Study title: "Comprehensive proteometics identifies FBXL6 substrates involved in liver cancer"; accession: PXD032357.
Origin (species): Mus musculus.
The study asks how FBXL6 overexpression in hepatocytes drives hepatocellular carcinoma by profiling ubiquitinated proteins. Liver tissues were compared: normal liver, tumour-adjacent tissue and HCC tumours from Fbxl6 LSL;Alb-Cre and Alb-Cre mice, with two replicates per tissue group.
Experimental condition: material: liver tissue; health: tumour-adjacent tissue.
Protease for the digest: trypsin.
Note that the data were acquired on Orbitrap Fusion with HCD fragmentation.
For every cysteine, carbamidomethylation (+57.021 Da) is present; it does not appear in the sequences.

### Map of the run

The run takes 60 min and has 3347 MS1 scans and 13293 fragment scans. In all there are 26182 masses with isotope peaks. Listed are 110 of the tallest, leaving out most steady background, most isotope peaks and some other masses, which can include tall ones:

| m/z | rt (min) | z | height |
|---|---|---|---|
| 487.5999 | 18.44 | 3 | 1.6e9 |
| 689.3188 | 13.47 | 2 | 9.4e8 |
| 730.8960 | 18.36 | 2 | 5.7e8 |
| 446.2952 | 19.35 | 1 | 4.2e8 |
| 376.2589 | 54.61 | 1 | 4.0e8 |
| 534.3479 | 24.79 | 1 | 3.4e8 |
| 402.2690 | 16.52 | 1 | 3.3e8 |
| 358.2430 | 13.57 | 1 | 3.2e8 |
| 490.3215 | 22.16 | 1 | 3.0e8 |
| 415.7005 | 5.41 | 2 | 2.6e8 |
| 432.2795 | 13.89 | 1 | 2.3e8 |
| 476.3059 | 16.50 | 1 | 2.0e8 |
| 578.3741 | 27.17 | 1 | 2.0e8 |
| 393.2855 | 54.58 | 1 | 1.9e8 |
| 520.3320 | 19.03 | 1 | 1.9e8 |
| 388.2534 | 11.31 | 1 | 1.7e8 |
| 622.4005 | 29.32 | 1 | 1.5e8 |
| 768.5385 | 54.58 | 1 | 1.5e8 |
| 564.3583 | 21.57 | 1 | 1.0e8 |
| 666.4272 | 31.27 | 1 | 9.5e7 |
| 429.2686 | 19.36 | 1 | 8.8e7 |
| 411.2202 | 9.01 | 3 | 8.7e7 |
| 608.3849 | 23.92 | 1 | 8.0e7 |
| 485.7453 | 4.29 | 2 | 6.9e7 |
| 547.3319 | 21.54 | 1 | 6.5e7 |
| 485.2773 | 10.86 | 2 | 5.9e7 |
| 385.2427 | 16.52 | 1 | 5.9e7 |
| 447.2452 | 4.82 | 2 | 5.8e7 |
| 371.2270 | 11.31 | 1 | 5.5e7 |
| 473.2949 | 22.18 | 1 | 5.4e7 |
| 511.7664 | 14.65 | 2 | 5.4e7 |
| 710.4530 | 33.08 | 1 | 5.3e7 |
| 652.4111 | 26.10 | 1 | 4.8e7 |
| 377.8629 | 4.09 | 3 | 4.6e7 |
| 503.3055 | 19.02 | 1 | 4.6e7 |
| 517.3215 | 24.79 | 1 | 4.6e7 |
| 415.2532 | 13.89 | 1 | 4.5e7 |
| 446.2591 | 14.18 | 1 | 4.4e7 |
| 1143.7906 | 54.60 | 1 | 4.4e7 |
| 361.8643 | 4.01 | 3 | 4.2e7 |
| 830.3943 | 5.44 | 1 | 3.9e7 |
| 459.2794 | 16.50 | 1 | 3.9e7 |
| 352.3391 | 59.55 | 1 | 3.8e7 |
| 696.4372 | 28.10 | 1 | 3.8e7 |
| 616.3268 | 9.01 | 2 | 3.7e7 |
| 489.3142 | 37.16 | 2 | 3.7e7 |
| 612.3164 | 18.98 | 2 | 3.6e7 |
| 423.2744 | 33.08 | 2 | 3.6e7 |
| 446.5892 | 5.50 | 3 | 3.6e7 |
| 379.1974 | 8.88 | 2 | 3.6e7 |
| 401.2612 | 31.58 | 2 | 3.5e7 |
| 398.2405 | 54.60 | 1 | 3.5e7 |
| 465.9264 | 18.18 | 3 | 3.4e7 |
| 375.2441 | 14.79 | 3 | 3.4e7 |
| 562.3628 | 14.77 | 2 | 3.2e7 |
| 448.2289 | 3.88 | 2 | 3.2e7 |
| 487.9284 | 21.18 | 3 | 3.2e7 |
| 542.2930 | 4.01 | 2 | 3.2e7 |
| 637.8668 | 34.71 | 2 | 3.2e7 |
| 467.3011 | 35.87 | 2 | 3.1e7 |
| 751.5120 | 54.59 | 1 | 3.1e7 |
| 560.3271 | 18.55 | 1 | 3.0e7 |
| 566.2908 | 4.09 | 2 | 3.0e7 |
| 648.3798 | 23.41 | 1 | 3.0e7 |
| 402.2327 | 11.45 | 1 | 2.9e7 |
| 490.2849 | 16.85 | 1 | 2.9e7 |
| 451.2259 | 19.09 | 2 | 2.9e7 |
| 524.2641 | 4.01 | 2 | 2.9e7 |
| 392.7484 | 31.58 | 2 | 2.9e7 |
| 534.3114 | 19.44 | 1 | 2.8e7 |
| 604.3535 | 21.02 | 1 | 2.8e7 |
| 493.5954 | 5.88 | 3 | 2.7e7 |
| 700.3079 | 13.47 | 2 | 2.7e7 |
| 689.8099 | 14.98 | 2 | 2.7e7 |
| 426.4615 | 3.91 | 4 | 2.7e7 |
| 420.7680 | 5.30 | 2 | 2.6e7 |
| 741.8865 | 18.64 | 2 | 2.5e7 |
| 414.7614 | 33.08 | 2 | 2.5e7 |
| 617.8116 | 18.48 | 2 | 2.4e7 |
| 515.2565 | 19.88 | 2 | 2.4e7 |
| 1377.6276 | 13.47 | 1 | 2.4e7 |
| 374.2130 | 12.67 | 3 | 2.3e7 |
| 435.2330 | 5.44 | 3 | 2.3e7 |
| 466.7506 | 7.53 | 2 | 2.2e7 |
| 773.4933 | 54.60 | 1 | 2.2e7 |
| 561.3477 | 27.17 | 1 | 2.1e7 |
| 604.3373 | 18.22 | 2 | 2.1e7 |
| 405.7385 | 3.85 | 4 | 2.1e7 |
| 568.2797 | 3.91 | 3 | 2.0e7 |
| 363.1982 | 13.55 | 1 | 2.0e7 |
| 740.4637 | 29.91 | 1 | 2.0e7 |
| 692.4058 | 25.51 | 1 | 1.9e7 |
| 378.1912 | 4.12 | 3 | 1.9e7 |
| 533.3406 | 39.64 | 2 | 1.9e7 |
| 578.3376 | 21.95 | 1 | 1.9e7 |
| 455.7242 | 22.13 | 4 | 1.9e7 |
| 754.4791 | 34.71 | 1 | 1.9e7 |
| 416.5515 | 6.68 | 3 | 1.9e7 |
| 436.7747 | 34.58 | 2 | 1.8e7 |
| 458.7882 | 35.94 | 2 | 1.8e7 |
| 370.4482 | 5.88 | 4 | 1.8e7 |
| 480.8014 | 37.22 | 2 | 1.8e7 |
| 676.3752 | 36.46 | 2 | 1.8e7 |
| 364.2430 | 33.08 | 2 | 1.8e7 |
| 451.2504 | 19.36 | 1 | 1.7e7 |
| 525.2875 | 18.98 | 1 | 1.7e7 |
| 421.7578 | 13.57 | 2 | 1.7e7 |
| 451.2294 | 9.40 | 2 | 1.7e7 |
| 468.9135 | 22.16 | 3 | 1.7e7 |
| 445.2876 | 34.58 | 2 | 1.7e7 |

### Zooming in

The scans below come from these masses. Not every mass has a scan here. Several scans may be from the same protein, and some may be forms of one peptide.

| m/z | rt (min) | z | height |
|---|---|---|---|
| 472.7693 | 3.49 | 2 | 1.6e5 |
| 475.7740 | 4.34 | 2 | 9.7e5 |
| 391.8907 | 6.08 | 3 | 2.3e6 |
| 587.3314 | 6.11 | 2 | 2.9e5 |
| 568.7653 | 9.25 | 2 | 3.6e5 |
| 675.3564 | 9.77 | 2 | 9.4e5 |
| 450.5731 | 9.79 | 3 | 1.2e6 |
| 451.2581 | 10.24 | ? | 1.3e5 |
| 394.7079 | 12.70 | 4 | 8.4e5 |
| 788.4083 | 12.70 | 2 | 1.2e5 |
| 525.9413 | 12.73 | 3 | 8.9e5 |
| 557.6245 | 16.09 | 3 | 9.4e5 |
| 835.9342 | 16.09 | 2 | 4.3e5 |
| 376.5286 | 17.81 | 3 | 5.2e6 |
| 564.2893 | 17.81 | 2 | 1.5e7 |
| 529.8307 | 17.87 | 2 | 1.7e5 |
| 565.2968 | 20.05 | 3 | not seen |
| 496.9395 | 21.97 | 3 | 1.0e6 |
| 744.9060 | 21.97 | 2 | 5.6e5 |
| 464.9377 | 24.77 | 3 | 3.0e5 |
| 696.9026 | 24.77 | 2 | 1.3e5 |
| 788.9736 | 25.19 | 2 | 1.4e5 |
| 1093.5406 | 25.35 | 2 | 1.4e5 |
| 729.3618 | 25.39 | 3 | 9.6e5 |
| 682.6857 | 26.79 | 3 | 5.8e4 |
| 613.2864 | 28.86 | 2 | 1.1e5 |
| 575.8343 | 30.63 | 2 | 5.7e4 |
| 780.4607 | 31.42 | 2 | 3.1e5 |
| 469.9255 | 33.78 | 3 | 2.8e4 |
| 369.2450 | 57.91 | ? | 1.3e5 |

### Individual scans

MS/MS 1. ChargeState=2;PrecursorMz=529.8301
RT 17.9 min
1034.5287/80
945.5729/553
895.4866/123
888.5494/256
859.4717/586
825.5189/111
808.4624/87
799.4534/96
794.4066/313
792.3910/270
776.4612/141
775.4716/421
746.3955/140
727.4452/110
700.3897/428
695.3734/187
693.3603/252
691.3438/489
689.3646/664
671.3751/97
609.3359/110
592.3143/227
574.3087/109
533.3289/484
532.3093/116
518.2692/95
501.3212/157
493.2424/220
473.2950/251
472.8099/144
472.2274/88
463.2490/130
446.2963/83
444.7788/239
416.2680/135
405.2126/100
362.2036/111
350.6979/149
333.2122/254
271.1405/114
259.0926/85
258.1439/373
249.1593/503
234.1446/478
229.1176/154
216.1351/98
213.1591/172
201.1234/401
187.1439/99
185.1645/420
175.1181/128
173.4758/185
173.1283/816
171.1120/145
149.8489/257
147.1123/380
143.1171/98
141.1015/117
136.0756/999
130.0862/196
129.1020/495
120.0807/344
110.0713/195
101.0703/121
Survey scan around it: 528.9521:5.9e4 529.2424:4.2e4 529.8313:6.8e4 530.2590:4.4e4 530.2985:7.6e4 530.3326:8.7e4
Top hit: LGLK(gg)SLVSK [0.99]
Assignments:
ion	m/z
y1-H2O	129.1020
y1-NH3	130.0862
a2	143.1171
y1	147.1123
b2	171.1120
y2-H2O	216.1351
y2	234.1446
y3	333.2122
y7²⁺	444.7788
y4	446.2963
y5	533.3289
y6	775.4716
b7	825.5189
y7	888.5494
y8	945.5729

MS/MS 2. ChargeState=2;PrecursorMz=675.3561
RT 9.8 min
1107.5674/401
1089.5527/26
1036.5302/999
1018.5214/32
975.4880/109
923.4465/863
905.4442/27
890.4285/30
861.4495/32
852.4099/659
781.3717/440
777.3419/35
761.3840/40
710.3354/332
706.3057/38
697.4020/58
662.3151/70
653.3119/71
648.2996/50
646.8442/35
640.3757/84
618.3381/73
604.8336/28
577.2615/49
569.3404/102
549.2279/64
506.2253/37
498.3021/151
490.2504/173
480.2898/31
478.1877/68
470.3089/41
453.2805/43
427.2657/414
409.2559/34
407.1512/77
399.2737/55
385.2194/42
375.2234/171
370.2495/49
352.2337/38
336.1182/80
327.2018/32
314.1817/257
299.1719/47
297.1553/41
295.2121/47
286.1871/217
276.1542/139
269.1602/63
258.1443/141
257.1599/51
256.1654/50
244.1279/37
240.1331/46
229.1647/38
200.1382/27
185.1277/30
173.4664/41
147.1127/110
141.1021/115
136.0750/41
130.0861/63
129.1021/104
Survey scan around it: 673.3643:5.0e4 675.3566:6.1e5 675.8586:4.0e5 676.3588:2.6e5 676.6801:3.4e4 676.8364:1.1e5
Top hit: K(gg)ALAAAGYDVEK [0.99]
Assignments:
ion	m/z
y1-H2O	129.1021
y1-NH3	130.0861
immonium Y	136.0750
y1	147.1127
int AL	185.1277
int ALA	256.1654
y2-H2O	258.1443
y2	276.1542
a2	286.1871
b2-NH3	297.1553
b2	314.1817
int ALAA	327.2018
int GYD	336.1182
y3	375.2234
a3	399.2737
b3-H2O	409.2559
b3	427.2657
a4	470.3089
b4-H2O	480.2898
y4	490.2504
b4	498.3021
b5	569.3404
b6	640.3757
y5	653.3119
b7	697.4020
y6	710.3354
y7	781.3717
y8	852.4099
y9-H2O	905.4442
y9	923.4465
b9	975.4880
y10-H2O	1018.5214
y10	1036.5302
y11-H2O	1089.5527
y11	1107.5674

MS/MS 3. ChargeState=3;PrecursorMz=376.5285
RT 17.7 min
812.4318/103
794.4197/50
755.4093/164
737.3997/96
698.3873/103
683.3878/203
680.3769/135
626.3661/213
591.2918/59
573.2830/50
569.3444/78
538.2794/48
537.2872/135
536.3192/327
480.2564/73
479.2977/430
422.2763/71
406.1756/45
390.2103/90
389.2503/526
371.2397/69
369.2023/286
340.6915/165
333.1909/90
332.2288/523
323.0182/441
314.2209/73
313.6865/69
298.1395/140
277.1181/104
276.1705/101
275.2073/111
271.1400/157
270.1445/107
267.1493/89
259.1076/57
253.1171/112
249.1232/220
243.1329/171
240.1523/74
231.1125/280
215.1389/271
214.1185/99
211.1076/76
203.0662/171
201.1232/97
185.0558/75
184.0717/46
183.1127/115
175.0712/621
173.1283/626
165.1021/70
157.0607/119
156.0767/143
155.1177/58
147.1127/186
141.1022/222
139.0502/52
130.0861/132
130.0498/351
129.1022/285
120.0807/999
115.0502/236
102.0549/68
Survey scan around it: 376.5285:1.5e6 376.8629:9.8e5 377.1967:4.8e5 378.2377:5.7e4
Top hit: DSIEFFK(gg)K [0.99]
Assignments:
ion	m/z
immonium E	102.0549
immonium F	120.0807
y1-H2O	129.1022
y1-NH3	130.0861
y1	147.1127
a2	175.0712
b2-H2O	185.0558
b2	203.0662
b3-H2O	298.1395
y2-H2O	371.2397
y2	389.2503
y3	536.3192
y4	683.3878
y5-H2O	794.4197
y5	812.4318

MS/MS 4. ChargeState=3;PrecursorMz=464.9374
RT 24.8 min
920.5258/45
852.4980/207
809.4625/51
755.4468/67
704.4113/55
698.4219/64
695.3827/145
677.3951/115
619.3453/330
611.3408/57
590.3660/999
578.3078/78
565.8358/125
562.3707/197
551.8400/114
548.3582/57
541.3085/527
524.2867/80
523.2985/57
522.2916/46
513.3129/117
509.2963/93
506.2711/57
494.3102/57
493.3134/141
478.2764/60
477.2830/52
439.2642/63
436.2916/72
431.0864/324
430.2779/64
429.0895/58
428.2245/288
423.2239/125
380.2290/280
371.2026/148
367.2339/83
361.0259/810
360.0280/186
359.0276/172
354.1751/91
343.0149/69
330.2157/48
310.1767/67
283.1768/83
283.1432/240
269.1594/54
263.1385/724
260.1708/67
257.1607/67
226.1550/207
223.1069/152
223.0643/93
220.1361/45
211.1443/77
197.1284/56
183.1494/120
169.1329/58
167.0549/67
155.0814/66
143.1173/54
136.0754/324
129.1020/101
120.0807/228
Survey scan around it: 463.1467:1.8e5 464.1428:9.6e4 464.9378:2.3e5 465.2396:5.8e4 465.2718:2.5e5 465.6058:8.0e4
Top hit: K(gg)QGIPGPKPLPF [0.99]
Assignments:
ion	m/z
immonium F	120.0807
y2	263.1385
int GPK	283.1768
b2-NH3	354.1751
b2	371.2026
int PGPK	380.2290
b3	428.2245
int PKPL	436.2916
int PGPKP	477.2830
b9²⁺	509.2963
a4	513.3129
b4-H2O	523.2985
b4-NH3	524.2867
b4	541.3085
b10²⁺	565.8358
int PGPKPL	590.3660
b6	695.3827
y6	698.4219
y7	755.4468
y8	852.4980
b8	920.5258

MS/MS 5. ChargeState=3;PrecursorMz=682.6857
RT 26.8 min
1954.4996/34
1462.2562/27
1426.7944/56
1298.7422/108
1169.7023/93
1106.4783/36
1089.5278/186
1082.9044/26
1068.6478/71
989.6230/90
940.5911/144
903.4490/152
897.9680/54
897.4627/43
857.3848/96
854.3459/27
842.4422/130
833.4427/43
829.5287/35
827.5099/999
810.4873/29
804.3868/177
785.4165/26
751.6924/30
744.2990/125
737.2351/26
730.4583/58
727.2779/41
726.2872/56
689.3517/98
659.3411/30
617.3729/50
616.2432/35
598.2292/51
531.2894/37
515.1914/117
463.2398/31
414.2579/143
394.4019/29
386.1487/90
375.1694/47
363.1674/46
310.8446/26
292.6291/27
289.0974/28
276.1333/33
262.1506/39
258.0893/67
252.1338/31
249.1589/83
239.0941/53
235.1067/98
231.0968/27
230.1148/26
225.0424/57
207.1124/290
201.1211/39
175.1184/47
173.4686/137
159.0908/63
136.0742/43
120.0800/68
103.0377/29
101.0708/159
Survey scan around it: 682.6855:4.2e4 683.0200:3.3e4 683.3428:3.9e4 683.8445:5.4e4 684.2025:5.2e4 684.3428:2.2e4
Top hit: SFQPCQETQIPLK(gg)LSR [0.99]
Assignments:
ion	m/z
immonium Q	101.0708
immonium F	120.0800
y1	175.1184
int LS	201.1211
a2	207.1124
int TQ	230.1148
int ET	231.0968
b2	235.1067
int PC	258.0893
y2	262.1506
int FQ	276.1333
int CQ	289.0974
b3	363.1674
int QPC	386.1487
y6²⁺	414.2579
int PCQE	515.1914
int PCQET	616.2432
y4	617.3729
y5	730.4583
int PCQETQ	744.2990
y12-NH3²⁺	785.4165
y6-NH3	810.4873
y6	827.5099
y13-H2O²⁺	833.4427
y13²⁺	842.4422
y14-H2O²⁺	897.4627
y14-NH3²⁺	897.9680
y7	940.5911
y8	1068.6478
y9	1169.7023
y10	1298.7422
y11	1426.7944

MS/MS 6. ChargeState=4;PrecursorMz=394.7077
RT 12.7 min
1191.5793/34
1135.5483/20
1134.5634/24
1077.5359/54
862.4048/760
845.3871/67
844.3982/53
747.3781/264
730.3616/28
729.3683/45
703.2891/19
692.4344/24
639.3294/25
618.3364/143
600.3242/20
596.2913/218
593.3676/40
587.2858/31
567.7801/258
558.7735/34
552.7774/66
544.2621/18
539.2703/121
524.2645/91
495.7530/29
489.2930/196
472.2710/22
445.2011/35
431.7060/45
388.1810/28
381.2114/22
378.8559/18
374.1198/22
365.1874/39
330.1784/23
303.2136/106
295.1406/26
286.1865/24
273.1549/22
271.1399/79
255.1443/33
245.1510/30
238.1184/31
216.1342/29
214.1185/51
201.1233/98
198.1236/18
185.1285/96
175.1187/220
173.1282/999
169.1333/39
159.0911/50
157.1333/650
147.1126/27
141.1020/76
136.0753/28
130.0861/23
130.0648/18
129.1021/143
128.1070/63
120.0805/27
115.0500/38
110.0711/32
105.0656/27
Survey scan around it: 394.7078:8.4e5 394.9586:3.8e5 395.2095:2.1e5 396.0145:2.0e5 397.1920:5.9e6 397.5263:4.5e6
Top hit: AISISK(gg)DEEWKR [0.99]
Assignments:
ion	m/z
a2	157.1333
immonium W	159.0911
int IS-CO	173.1282
y1	175.1187
b2	185.1285
int IS	201.1233
y3²⁺	245.1510
y2-NH3	286.1865
y2	303.2136
int SK(gg)	330.1784
y5-H2O²⁺	365.1874
int DEE	374.1198
y6²⁺	431.7060
int SK(gg)D	445.2011
y3	489.2930
b9²⁺	544.2621
y7²⁺	552.7774
y8-H2O²⁺	587.2858
y8²⁺	596.2913
y4-H2O	600.3242
y4	618.3364
y5-H2O	729.3683
y5	747.3781
y6-H2O	844.3982
y6	862.4048
y8	1191.5793

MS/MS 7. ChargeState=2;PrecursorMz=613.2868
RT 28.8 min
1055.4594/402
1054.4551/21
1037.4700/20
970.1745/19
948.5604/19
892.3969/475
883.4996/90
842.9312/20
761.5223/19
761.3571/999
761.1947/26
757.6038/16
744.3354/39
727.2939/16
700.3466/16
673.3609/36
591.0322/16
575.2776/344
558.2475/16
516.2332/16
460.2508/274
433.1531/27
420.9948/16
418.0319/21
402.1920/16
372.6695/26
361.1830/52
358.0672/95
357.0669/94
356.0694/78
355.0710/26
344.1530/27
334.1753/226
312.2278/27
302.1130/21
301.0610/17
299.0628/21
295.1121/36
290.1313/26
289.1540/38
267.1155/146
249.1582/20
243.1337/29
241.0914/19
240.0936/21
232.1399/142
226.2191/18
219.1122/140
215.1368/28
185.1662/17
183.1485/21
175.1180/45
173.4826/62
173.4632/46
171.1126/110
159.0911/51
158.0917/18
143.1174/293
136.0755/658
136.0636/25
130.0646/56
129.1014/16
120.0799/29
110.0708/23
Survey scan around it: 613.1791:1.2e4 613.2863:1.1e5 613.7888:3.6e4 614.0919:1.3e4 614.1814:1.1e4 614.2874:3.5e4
Top hit: GIYMWDVEGR [0.99]
Assignments:
ion	m/z
immonium Y	136.0755
a2	143.1174
y1-NH3	158.0917
immonium W	159.0911
b2	171.1126
y1	175.1180
y2	232.1399
int YM-CO	267.1155
int YM	295.1121
int WD	302.1130
b3	334.1753
y3-NH3	344.1530
y3	361.1830
y6-NH3²⁺	372.6695
int MWD	433.1531
y4	460.2508
y5-NH3	558.2475
y5	575.2776
y6-NH3	744.3354
y6	761.3571
y7	892.3969
y8	1055.4594

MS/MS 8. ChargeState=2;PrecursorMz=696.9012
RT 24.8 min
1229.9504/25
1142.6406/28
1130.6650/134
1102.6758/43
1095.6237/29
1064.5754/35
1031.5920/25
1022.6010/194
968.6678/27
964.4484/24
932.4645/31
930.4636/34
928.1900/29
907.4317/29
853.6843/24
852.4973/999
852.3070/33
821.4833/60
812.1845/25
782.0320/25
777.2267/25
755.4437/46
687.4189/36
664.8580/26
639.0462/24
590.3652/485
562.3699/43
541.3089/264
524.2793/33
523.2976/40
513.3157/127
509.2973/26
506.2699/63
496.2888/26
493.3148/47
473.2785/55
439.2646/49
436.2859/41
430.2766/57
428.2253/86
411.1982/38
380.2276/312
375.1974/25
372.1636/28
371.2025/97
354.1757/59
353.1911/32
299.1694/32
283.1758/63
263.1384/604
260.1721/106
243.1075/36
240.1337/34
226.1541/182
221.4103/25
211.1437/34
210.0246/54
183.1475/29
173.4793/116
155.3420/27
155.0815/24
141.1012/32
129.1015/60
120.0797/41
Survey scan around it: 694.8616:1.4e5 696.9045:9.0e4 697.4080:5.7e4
Same neutral mass as scan 4, at another charge and at about the same time. Recurring here: that scan's b2, b3, b4, b9²⁺, y2, y7 and y8.
Top hit: K(gg)QGIPGPKPLPF [0.99]
Assignments:
ion	m/z
immonium F	120.0797
int PG	155.0815
int IP-CO	183.1475
int IP	211.1437
int PK	226.1541
y2	263.1384
int GPK	283.1758
int QGI	299.1694
b2-H2O	353.1911
b2-NH3	354.1757
b2	371.2025
int PGPK	380.2276
b3-NH3	411.1982
b3	428.2253
y4	473.2785
b9²⁺	509.2973
a4	513.3157
b4-H2O	523.2976
b4-NH3	524.2793
b4	541.3089
int PGPKPL	590.3652
y7	755.4437
y8	852.4973
y10	1022.6010
a10	1102.6758
b10	1130.6650

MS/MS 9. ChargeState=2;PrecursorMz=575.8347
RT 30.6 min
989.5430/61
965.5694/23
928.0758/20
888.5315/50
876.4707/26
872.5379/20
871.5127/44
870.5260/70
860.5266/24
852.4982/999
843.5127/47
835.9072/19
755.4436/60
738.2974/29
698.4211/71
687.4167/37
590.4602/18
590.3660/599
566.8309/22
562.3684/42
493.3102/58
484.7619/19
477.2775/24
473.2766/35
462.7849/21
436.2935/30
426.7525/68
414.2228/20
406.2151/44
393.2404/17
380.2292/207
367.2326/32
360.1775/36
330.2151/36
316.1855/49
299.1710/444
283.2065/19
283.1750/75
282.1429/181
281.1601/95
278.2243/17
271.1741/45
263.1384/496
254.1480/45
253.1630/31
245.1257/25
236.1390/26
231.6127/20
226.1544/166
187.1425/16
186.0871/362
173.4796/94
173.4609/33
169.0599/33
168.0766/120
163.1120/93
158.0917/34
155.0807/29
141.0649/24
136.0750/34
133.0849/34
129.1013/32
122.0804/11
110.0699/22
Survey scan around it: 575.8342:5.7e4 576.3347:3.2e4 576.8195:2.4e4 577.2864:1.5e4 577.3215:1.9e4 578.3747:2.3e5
Against scan 8, the neutral mass is about 242.13 Da lighter. The peaks in common include scan 8's y2, y4, y7 and y8. Moved by the same mass: scan 8's b3 to 186.0871 (b2 here), b4 to 299.1710 (b3 here), b10 to 888.5315 (b9 here).
Top hit: QGIPGPKPLPF [0.99]
Assignments:
ion	m/z
int PG	155.0807
a2	158.0917
b2-H2O	168.0766
b2-NH3	169.0599
b2	186.0871
int PK	226.1544
y2-H2O	245.1257
y2	263.1384
a3	271.1741
b3-H2O	281.1601
b3-NH3	282.1429
int GPK	283.1750
b3	299.1710
int PGPK	380.2292
y8²⁺	426.7525
int PKPL	436.2935
y4	473.2766
prec-H2O²⁺	566.8309
int PGPKPL	590.3660
y6	698.4211
y7	755.4436
y8	852.4982
b9-H2O	870.5260
b9	888.5315

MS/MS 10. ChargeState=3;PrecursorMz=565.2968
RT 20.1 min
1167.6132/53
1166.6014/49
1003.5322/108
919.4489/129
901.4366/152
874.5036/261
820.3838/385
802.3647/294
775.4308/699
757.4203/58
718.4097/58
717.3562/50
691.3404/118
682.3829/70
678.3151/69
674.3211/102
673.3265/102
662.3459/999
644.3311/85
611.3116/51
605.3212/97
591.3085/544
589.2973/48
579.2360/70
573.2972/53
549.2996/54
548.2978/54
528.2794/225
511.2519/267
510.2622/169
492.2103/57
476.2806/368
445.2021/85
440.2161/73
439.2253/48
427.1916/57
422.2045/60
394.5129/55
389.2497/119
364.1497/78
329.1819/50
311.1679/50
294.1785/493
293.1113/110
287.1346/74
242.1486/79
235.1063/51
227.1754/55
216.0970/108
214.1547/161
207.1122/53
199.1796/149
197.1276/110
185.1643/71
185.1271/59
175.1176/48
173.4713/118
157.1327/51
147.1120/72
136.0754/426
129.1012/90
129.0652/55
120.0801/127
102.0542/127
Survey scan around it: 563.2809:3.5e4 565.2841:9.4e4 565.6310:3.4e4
Top hit: QISQAYEVLADSK(gg)K [0.99]
Assignments:
ion	m/z
immonium E	102.0542
y1-H2O	129.1012
immonium Y	136.0754
y1	147.1120
int LA-CO	157.1327
int LA	185.1271
int AY-CO	207.1122
a2	214.1547
int SQ	216.0970
int AY	235.1063
b2	242.1486
int SQA	287.1346
int YE	293.1113
b3-H2O	311.1679
b3	329.1819
int AYE	364.1497
y2	389.2497
int DSK(gg)-H2O	427.1916
b4-H2O	439.2253
b4-NH3	440.2161
int DSK(gg)	445.2021
y3	476.2806
int QAYE	492.2103
b5-H2O	510.2622
b5-NH3	511.2519
b5	528.2794
y4-H2O	573.2972
y4	591.3085
y5-H2O	644.3311
y5	662.3459
b6-H2O	673.3265
b6-NH3	674.3211
b6	691.3404
y6-H2O	757.4203
y6	775.4308
b7-H2O	802.3647
b7	820.3838
y7	874.5036
b8-H2O	901.4366
b8	919.4489
y8	1003.5322
y9	1166.6014
y9 iso1	1167.6132

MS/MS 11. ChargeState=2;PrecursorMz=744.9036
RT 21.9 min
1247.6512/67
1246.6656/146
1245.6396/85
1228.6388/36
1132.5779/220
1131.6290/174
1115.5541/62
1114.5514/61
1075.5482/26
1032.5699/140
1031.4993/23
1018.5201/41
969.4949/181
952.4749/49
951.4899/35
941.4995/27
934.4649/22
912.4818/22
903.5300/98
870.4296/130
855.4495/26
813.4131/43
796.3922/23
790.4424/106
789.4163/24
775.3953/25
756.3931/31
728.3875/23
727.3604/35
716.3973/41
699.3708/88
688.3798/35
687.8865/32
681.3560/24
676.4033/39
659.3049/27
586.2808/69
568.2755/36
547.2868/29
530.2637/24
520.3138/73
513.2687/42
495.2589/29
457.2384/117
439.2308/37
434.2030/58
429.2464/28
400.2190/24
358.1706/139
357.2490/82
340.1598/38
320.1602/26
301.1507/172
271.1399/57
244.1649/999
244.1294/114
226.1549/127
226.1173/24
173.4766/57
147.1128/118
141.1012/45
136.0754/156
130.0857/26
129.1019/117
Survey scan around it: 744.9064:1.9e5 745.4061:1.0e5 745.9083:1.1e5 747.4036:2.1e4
Top hit: K(gg)DVELNGVYIPK [0.99]
Assignments:
ion	m/z
y1-H2O	129.1019
y1-NH3	130.0857
immonium Y	136.0754
y1	147.1128
y2-H2O	226.1549
y2	244.1649
int NGV	271.1399
int GVY	320.1602
b2-H2O	340.1598
y3	357.2490
b2	358.1706
a3	429.2464
int NGVY	434.2030
b3-H2O	439.2308
b3	457.2384
y4	520.3138
b4-H2O	568.2755
b4	586.2808
y6	676.4033
b5-H2O	681.3560
b5	699.3708
y7	790.4424
b6-NH3	796.3922
b6	813.4131
b7	870.4296
y8	903.5300
a8	941.4995
b8-H2O	951.4899
b8-NH3	952.4749
b8	969.4949
y9	1032.5699
b9-H2O	1114.5514
b9-H2O iso1	1115.5541
y10	1131.6290
b9	1132.5779
b10	1245.6396
y11	1246.6656

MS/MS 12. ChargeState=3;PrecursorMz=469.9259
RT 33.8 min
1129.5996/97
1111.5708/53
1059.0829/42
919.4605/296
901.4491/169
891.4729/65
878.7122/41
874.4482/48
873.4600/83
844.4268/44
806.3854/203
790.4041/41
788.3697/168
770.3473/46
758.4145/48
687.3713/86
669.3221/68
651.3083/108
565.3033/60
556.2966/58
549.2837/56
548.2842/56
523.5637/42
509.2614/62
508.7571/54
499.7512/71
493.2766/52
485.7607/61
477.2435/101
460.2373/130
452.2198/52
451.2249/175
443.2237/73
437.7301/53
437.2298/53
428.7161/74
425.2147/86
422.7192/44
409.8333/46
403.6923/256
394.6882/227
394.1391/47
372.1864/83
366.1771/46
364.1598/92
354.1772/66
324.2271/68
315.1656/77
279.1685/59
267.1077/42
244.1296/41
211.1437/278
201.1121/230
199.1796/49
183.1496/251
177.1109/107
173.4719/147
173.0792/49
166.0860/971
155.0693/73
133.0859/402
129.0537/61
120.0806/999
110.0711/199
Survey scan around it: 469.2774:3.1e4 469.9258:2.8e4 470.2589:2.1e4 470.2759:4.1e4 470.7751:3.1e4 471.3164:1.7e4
Top hit: EK(gg)APEHIPLLF [0.99]
Assignments:
ion	m/z
immonium H	110.0711
immonium F	120.0806
y1	166.0860
int IP-CO	183.1496
int IP	211.1437
int EH	267.1077
y2	279.1685
int IPL	324.2271
b2-H2O	354.1772
int PEH	364.1598
b2	372.1864
b6-H2O²⁺	394.6882
b6²⁺	403.6923
b3-H2O	425.2147
b3	443.2237
b7-H2O²⁺	451.2249
b7²⁺	460.2373
int PEHI	477.2435
b8-H2O²⁺	499.7512
b8²⁺	508.7571
b8²⁺ iso1	509.2614
b9-H2O²⁺	556.2966
b9²⁺	565.3033
b5-H2O	651.3083
b5	669.3221
b6-H2O	788.3697
b6	806.3854
a7	891.4729
b7-H2O	901.4491
b7	919.4605
b9	1129.5996

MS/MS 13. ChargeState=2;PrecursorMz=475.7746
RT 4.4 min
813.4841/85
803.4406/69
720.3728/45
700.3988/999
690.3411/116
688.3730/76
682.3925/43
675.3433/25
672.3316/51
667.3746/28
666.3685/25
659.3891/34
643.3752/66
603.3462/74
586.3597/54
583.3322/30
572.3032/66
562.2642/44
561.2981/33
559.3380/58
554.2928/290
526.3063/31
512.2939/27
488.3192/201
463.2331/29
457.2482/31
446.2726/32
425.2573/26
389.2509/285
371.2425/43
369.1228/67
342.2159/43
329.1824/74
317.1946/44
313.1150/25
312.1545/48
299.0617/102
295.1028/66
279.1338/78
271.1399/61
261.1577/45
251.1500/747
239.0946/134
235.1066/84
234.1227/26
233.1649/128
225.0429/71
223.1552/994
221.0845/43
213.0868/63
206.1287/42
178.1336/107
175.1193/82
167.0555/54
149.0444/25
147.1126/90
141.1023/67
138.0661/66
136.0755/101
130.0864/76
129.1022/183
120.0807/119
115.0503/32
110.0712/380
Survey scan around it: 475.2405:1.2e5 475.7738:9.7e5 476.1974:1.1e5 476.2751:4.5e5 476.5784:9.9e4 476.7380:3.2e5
Top hit: HLPDVK(gg)K [0.99]
Assignments:
ion	m/z
immonium H	110.0712
y1-H2O	129.1022
y1-NH3	130.0864
y1	147.1126
int PD	213.0868
a2	223.1552
b2	251.1500
int PDV	312.1545
int VK(gg)	342.2159
y2-H2O	371.2425
y2	389.2509
b4	463.2331
y3	488.3192
int PDVK(gg)	554.2928
y4	603.3462
y5-H2O	682.3925
y5	700.3988
y6	813.4841

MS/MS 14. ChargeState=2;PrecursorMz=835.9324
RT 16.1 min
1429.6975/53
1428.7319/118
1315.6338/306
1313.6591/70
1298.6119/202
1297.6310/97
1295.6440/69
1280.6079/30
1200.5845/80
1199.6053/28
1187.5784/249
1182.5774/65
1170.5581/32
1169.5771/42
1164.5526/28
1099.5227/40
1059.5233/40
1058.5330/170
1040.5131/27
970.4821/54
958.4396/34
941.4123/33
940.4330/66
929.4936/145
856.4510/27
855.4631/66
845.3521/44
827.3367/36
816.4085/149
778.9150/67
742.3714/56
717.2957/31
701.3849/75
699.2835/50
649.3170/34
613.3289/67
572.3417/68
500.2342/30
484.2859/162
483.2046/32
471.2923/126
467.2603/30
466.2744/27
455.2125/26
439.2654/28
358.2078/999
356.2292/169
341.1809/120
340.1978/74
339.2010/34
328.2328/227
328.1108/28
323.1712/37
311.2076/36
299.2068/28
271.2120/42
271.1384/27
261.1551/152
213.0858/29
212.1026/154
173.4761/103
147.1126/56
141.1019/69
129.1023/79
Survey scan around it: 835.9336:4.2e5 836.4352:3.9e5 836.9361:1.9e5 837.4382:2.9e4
Top hit: K(gg)LQEEIDETLPNK [0.99]
Assignments:
ion	m/z
y1-H2O	129.1023
y1	147.1126
int PN	212.1026
y2	261.1551
a2	328.2328
b2-NH3	339.2010
y3-H2O	340.1978
y3-NH3	341.1809
b2	356.2292
y3	358.2078
b3-H2O	466.2744
b3-NH3	467.2603
y4	471.2923
b3	484.2859
int LQEE	500.2342
y5	572.3417
b4	613.3289
y11-H2O²⁺	649.3170
y6	701.3849
b5	742.3714
y7	816.4085
b6	855.4631
y8	929.4936
b7	970.4821
y9	1058.5330
b8	1099.5227
y10-H2O	1169.5771
y10-NH3	1170.5581
y10	1187.5784
b10-H2O	1295.6440
y11-H2O	1297.6310
y11-NH3	1298.6119
b10	1313.6591
y11	1315.6338
y12	1428.7319

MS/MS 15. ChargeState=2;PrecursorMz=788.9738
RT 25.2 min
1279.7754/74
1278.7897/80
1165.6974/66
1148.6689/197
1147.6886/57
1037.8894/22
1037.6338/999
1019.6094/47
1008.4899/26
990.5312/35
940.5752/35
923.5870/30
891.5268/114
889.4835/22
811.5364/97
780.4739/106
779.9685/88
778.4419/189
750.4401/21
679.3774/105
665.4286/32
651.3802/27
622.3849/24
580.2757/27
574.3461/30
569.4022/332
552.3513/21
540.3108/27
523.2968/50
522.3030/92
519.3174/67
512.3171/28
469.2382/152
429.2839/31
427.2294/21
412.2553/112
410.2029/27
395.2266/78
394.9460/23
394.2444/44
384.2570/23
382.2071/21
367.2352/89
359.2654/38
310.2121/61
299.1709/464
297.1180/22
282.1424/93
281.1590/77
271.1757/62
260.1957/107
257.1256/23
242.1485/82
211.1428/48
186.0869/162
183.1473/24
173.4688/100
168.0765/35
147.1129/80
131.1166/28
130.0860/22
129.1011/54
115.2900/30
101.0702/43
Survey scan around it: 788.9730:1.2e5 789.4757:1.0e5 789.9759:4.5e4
Top hit: QGLLQPEK(gg)PIVLK [0.50] or QGILQPEK(gg)PIVLK [0.50]
Assignments for the leading candidate:
ion	m/z
a1	101.0702
y1-H2O	129.1011
y1-NH3	130.0860
y1	147.1129
b2-H2O	168.0765
int PI-CO	183.1473
b2	186.0869
int PI	211.1428
int LQ	242.1485
y2	260.1957
a3	271.1757
b3-H2O	281.1590
b3-NH3	282.1424
b3	299.1709
int PIV	310.2121
y3	359.2654
a4	384.2570
b4-H2O	394.2444
b4-NH3	395.2266
b4	412.2553
int PEK(gg)	469.2382
a5	512.3171
y8²⁺	519.3174
b5-H2O	522.3030
b5	540.3108
int K(gg)PIV	552.3513
y5	569.4022
y9-H2O²⁺	574.3461
int PEK(gg)PI	679.3774
int PEK(gg)PIV	778.4419
prec-H2O²⁺	779.9685
prec-H2O²⁺ iso1	780.4739
y6	811.5364
y7	940.5752
b8-H2O	990.5312
y8-H2O	1019.6094
y8	1037.6338
y9-H2O	1147.6886
y9-NH3	1148.6689
y9	1165.6974
y10	1278.7897

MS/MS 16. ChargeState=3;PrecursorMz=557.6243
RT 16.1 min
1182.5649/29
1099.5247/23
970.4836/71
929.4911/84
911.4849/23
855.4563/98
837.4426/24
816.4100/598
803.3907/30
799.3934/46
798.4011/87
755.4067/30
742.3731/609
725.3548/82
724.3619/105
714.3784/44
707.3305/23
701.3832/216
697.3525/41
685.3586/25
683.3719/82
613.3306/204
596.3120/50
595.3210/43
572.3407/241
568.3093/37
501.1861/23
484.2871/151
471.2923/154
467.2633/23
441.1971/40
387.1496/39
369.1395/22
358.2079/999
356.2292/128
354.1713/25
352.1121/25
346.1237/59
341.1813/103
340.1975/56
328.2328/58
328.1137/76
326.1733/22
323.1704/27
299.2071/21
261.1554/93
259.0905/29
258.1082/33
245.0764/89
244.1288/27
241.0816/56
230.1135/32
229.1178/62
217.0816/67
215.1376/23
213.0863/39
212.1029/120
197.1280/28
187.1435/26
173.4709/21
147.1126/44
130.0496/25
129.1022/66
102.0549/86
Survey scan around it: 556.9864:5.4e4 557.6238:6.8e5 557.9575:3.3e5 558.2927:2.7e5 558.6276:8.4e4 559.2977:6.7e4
The same neutral mass as scan 14, in a different charge state and at about the same time. Shared peaks include that scan's y1, y2, y3, y4, y5, y6, y7 and y8.
Top hit: K(gg)LQEEIDETLPNK [0.99]
Assignments:
ion	m/z
immonium E	102.0549
y1-H2O	129.1022
y1	147.1126
int TL-CO	187.1435
int TL-H2O	197.1280
int PN	212.1029
int TL	215.1376
int DE-CO	217.0816
int ID	229.1178
int QE-CO	230.1135
int EE-H2O	241.0816
y2-NH3	244.1288
int DE	245.0764
int QE	258.1082
int EE	259.0905
y2	261.1554
int DET-H2O	328.1137
a2	328.2328
y3-H2O	340.1975
y3-NH3	341.1813
int DET	346.1237
b2	356.2292
y3	358.2079
int QEE-H2O	369.1395
int QEE	387.1496
b3-NH3	467.2633
y4	471.2923
b3	484.2871
y5	572.3407
b4-H2O	595.3210
b4	613.3306
y6-H2O	683.3719
b11-NH3²⁺	697.3525
y6	701.3832
a5	714.3784
b5-H2O	724.3619
b5	742.3731
y7-H2O	798.4011
y7	816.4100
b6-H2O	837.4426
b6	855.4563
y8-H2O	911.4849
y8	929.4911
b7	970.4836
b8	1099.5247
b9-H2O	1182.5649

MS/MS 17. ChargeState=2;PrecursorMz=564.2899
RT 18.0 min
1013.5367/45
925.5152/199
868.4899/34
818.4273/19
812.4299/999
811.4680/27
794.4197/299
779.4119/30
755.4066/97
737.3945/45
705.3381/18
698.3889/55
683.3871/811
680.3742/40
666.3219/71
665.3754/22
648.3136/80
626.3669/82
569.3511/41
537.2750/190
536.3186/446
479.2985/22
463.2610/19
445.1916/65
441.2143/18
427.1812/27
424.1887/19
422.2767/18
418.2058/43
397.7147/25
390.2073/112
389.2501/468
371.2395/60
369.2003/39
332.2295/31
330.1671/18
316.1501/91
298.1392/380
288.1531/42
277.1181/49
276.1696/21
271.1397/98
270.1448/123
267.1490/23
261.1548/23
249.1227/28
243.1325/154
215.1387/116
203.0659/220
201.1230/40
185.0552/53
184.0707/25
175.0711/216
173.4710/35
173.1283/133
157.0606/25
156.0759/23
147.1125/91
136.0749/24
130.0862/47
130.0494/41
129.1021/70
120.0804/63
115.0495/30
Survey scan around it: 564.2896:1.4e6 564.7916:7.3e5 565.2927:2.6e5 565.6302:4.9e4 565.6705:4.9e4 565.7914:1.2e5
The same neutral mass as scan 3, in a different charge state and at about the same time. Shared peaks include that scan's b2, y1, y2, y3, y4 and y5.
Top hit: DSIEFFK(gg)K [0.99]
Assignments:
ion	m/z
immonium F	120.0804
y1-H2O	129.1021
y1-NH3	130.0862
y1	147.1125
int SI-CO	173.1283
a2	175.0711
b2-H2O	185.0552
int SI	201.1230
b2	203.0659
int IE-CO	215.1387
int IE	243.1325
int EF-CO	249.1227
int EF	277.1181
a3	288.1531
b3-H2O	298.1392
b3	316.1501
int SIE	330.1671
y2-H2O	371.2395
y2	389.2501
y5-H2O²⁺	397.7147
int EFF	424.1887
b4-H2O	427.1812
b4	445.1916
y6²⁺	463.2610
y3	536.3186
y4-H2O	665.3754
int EFFK(gg)	666.3219
y4	683.3871
y5-H2O	794.4197
y5	812.4299
y6	925.5152

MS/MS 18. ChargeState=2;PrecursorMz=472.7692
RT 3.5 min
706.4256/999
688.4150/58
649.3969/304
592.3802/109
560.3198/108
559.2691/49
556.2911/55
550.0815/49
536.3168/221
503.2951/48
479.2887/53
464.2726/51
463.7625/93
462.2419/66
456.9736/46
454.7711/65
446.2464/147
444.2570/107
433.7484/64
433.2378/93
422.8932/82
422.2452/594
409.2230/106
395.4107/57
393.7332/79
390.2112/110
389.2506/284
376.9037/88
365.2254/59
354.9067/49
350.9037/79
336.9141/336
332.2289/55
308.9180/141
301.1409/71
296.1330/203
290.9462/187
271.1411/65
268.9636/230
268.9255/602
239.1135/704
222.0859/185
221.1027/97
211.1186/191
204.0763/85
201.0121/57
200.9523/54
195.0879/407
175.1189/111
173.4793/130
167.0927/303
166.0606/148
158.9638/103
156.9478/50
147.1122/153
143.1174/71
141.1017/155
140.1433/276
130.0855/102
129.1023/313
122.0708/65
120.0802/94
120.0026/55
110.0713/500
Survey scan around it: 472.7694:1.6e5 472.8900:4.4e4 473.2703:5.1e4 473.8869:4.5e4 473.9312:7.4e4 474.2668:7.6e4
Top hit: THGLFK(gg)K [0.99]
Assignments:
ion	m/z
immonium H	110.0713
immonium F	120.0802
y1-H2O	129.1023
y1-NH3	130.0855
y1	147.1122
int HG-CO	167.0927
int HG	195.0879
a2	211.1186
b2-H2O	221.1027
b2	239.1135
b3	296.1330
y2	389.2506
int FK(gg)	390.2112
b4	409.2230
y6²⁺	422.2452
prec-H2O²⁺	463.7625
int LFK(gg)	503.2951
y3	536.3168
b5	556.2911
int GLFK(gg)	560.3198
y4	649.3969
y5	706.4256

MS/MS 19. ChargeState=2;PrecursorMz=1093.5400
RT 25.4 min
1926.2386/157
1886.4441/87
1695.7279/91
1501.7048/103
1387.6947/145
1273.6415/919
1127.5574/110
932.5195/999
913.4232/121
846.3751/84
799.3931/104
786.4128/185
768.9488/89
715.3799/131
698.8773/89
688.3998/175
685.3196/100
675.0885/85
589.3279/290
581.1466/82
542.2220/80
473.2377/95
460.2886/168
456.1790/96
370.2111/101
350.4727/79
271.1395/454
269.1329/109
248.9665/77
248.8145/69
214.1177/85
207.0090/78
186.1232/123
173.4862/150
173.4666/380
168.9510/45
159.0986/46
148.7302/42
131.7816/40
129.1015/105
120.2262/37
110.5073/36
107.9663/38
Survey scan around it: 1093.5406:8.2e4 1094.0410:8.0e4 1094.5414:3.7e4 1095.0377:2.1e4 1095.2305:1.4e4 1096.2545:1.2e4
Top hit: GVNVDSLNNPEDPFVEK(gg)AK [0.98]
Assignments:
ion	m/z
a2	129.1015
int VN-CO	186.1232
int VN	214.1177
b3	271.1395
b4	370.2111
y3	460.2886
int PFVE	473.2377
y4	589.3279
int PEDPFV	685.3196
y5	688.3998
int PFVEK(gg)	715.3799
int PFVEK(gg)A	786.4128
b8	799.3931
b9	913.4232
y7	932.5195
y10	1273.6415
y11	1387.6947

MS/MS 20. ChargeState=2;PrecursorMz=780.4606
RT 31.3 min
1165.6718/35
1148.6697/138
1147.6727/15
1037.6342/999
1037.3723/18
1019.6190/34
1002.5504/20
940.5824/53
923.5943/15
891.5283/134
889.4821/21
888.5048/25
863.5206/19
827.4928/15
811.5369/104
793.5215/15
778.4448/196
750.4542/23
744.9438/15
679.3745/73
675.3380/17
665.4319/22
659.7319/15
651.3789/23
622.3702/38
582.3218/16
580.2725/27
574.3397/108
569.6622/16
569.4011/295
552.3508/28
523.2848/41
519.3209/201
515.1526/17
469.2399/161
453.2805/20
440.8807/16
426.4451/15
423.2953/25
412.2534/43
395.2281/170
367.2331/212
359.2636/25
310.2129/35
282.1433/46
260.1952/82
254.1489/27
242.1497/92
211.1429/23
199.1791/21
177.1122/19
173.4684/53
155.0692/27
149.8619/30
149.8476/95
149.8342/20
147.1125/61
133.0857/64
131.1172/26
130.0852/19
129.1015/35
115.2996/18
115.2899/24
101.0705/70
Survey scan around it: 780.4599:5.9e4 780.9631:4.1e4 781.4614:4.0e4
Top hit: (pyro)-QGLLQPEK(gg)PIVLK [0.50] or (pyro)-QGILQPEK(gg)PIVLK [0.50]
Assignments for the leading candidate:
ion	m/z
immonium Q	101.0705
y1-H2O	129.1015
y1-NH3	130.0852
y1	147.1125
int PI	211.1429
int LQ	242.1497
a3	254.1489
y2	260.1952
b3	282.1433
int PIV	310.2129
y3	359.2636
a4	367.2331
b4	395.2281
int GLLQ	412.2534
int PIVL	423.2953
int K(gg)PI	453.2805
int PEK(gg)	469.2399
y8²⁺	519.3209
b5	523.2848
int K(gg)PIV	552.3508
y5	569.4011
y9-H2O²⁺	574.3397
int EK(gg)PI	582.3218
int PEK(gg)PI	679.3745
int PEK(gg)PIV	778.4448
y6	811.5369
y7	940.5824
y8-H2O	1019.6190
y8	1037.6342
y9-H2O	1147.6727
y9-NH3	1148.6697

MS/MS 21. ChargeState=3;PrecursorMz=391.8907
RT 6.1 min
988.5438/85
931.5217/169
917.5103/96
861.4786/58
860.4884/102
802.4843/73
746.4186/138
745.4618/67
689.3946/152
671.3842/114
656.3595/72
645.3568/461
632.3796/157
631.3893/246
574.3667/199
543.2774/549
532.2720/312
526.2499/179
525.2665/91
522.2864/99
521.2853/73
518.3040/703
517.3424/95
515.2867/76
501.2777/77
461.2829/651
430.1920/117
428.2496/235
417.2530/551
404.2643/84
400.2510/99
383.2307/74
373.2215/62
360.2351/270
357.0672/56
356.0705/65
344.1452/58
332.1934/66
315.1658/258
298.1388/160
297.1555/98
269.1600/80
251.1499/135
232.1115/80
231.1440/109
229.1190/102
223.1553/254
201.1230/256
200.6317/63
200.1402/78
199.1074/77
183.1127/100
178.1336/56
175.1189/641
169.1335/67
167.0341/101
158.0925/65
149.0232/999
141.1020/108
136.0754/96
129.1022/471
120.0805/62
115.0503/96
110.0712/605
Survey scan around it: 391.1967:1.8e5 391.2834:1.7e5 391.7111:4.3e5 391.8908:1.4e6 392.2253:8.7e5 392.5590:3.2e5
Top hit: KADIDLTK(gg)R [0.99]
Assignments:
ion	m/z
y1-NH3	158.0925
y1	175.1189
b2-NH3	183.1127
b2	200.1402
b3-H2O	297.1555
b3-NH3	298.1388
b3	315.1658
int DID	344.1452
y2	417.2530
b4	428.2496
y3-NH3	501.2777
y3	518.3040
b5-H2O	525.2665
b5-NH3	526.2499
b5	543.2774
y4	631.3893
b6	656.3595
y5	746.4186

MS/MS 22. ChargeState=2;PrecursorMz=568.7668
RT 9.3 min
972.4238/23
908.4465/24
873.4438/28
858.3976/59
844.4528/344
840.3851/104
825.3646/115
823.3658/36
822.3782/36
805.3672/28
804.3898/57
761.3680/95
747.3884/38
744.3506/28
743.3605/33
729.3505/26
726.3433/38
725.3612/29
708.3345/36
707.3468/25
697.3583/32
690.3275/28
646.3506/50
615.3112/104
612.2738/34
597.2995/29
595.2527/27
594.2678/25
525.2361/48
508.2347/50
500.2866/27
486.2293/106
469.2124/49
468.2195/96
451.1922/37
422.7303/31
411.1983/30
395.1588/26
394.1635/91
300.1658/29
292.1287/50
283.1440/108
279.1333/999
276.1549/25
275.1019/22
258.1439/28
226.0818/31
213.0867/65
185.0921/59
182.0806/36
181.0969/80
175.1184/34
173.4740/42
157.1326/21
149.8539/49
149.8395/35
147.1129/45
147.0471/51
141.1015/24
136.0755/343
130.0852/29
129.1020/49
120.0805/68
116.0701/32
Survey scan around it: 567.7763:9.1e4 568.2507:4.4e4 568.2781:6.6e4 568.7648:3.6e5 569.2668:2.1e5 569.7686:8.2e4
Top hit: ENK(gg)GSIDPY [0.98]
Assignments:
ion	m/z
immonium Y	136.0755
y1	182.0806
int DP-CO	185.0921
int DP	213.0867
b2-H2O	226.0818
int GSI	258.1439
y2	279.1333
int K(gg)G	300.1658
y3	394.1635
b3-H2O	468.2195
b3-NH3	469.2124
b3	486.2293
b4-H2O	525.2361
y5	594.2678
b5-H2O	612.2738
b6-H2O	725.3612
b6-NH3	726.3433
b6	743.3605
b7-H2O	840.3851
b7	858.3976

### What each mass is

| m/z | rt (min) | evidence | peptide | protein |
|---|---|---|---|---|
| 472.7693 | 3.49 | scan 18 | THGLFK(gg)K | Cyp3a41a (or a close relative) |
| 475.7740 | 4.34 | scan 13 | HLPDVK(gg)K | Retsat |
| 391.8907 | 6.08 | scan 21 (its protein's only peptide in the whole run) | KADIDLTK(gg)R | Rps18 (rests on one peptide) |
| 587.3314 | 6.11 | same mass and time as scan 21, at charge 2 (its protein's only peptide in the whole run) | KADIDLTK(gg)R | Rps18 (rests on one peptide) |
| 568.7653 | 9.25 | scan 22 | ENK(gg)GSIDPY | Cyp3a41a (or a close relative) |
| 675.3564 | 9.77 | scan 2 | K(gg)ALAAAGYDVEK | H1-3 (or a close relative) |
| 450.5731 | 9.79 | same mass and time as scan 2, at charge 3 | K(gg)ALAAAGYDVEK | H1-3 (or a close relative) |
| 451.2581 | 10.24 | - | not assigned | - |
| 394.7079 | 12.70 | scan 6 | AISISK(gg)DEEWKR | Cyp3a41a |
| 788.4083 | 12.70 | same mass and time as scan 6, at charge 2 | AISISK(gg)DEEWKR | Cyp3a41a |
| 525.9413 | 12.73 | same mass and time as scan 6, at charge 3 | AISISK(gg)DEEWKR | Cyp3a41a |
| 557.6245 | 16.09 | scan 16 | K(gg)LQEEIDETLPNK | Cyp3a41a |
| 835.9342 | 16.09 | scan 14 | K(gg)LQEEIDETLPNK | Cyp3a41a |
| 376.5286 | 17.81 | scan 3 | DSIEFFK(gg)K | Cyp3a41a (or a close relative) |
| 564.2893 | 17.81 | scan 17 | DSIEFFK(gg)K | Cyp3a41a (or a close relative) |
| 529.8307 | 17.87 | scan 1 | LGLK(gg)SLVSK | H1-3 (or a close relative) |
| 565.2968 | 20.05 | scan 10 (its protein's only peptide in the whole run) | QISQAYEVLADSK(gg)K | Dnaja1 (rests on one peptide) |
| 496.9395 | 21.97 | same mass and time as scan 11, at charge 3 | K(gg)DVELNGVYIPK | Cyp3a41a (or a close relative) |
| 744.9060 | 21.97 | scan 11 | K(gg)DVELNGVYIPK | Cyp3a41a (or a close relative) |
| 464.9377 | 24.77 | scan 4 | K(gg)QGIPGPKPLPF | Cyp3a41a (or a close relative) |
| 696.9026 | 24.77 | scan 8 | K(gg)QGIPGPKPLPF | Cyp3a41a (or a close relative) |
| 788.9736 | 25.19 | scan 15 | QGLLQPEK(gg)PIVLK (I or L uncertain) | Cyp3a41a (or a close relative) |
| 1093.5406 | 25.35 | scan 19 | GVNVDSLNNPEDPFVEK(gg)AK | Cyp3a41a (or a close relative) |
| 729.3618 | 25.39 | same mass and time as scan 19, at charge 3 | GVNVDSLNNPEDPFVEK(gg)AK | Cyp3a41a (or a close relative) |
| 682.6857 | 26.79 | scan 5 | SFQPCQETQIPLK(gg)LSR | Cyp3a41a |
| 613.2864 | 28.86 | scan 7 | GIYMWDVEGR | Oat |
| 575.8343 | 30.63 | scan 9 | QGIPGPKPLPF | Cyp3a41a (or a close relative) |
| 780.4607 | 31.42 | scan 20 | (pyro)-QGLLQPEK(gg)PIVLK (I or L uncertain) | Cyp3a41a (or a close relative) |
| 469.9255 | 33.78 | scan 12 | EK(gg)APEHIPLLF | Retsat |
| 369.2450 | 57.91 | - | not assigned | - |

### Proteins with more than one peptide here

- Scans 1 and 2: 2 peptides of Histone H1.3 (H1-3, P43277). These scans cover residues 65-76 and 83-91 of its 221 residues. Each could also come from a close relative.
- Scans 3, 4, 5, 6, 8, 9, 11, 14, 15, 16, 17, 18, 19, 20 and 22: 11 peptides of Cytochrome P450 3A41 (Cyp3a41a, Q9JMA7). These scans cover residues 29-46, 117-128, 190-208, 244-251, 331-343, 380-391, 423-431 and 465-493 of its 504 residues. 8 of the peptides could also come from a close relative.
- Scans 12 and 13: 2 peptides of All-trans-retinol 13,14-reductase (Retsat, Q64FW2). These scans cover residues 369-375 and 428-438 of its 609 residues.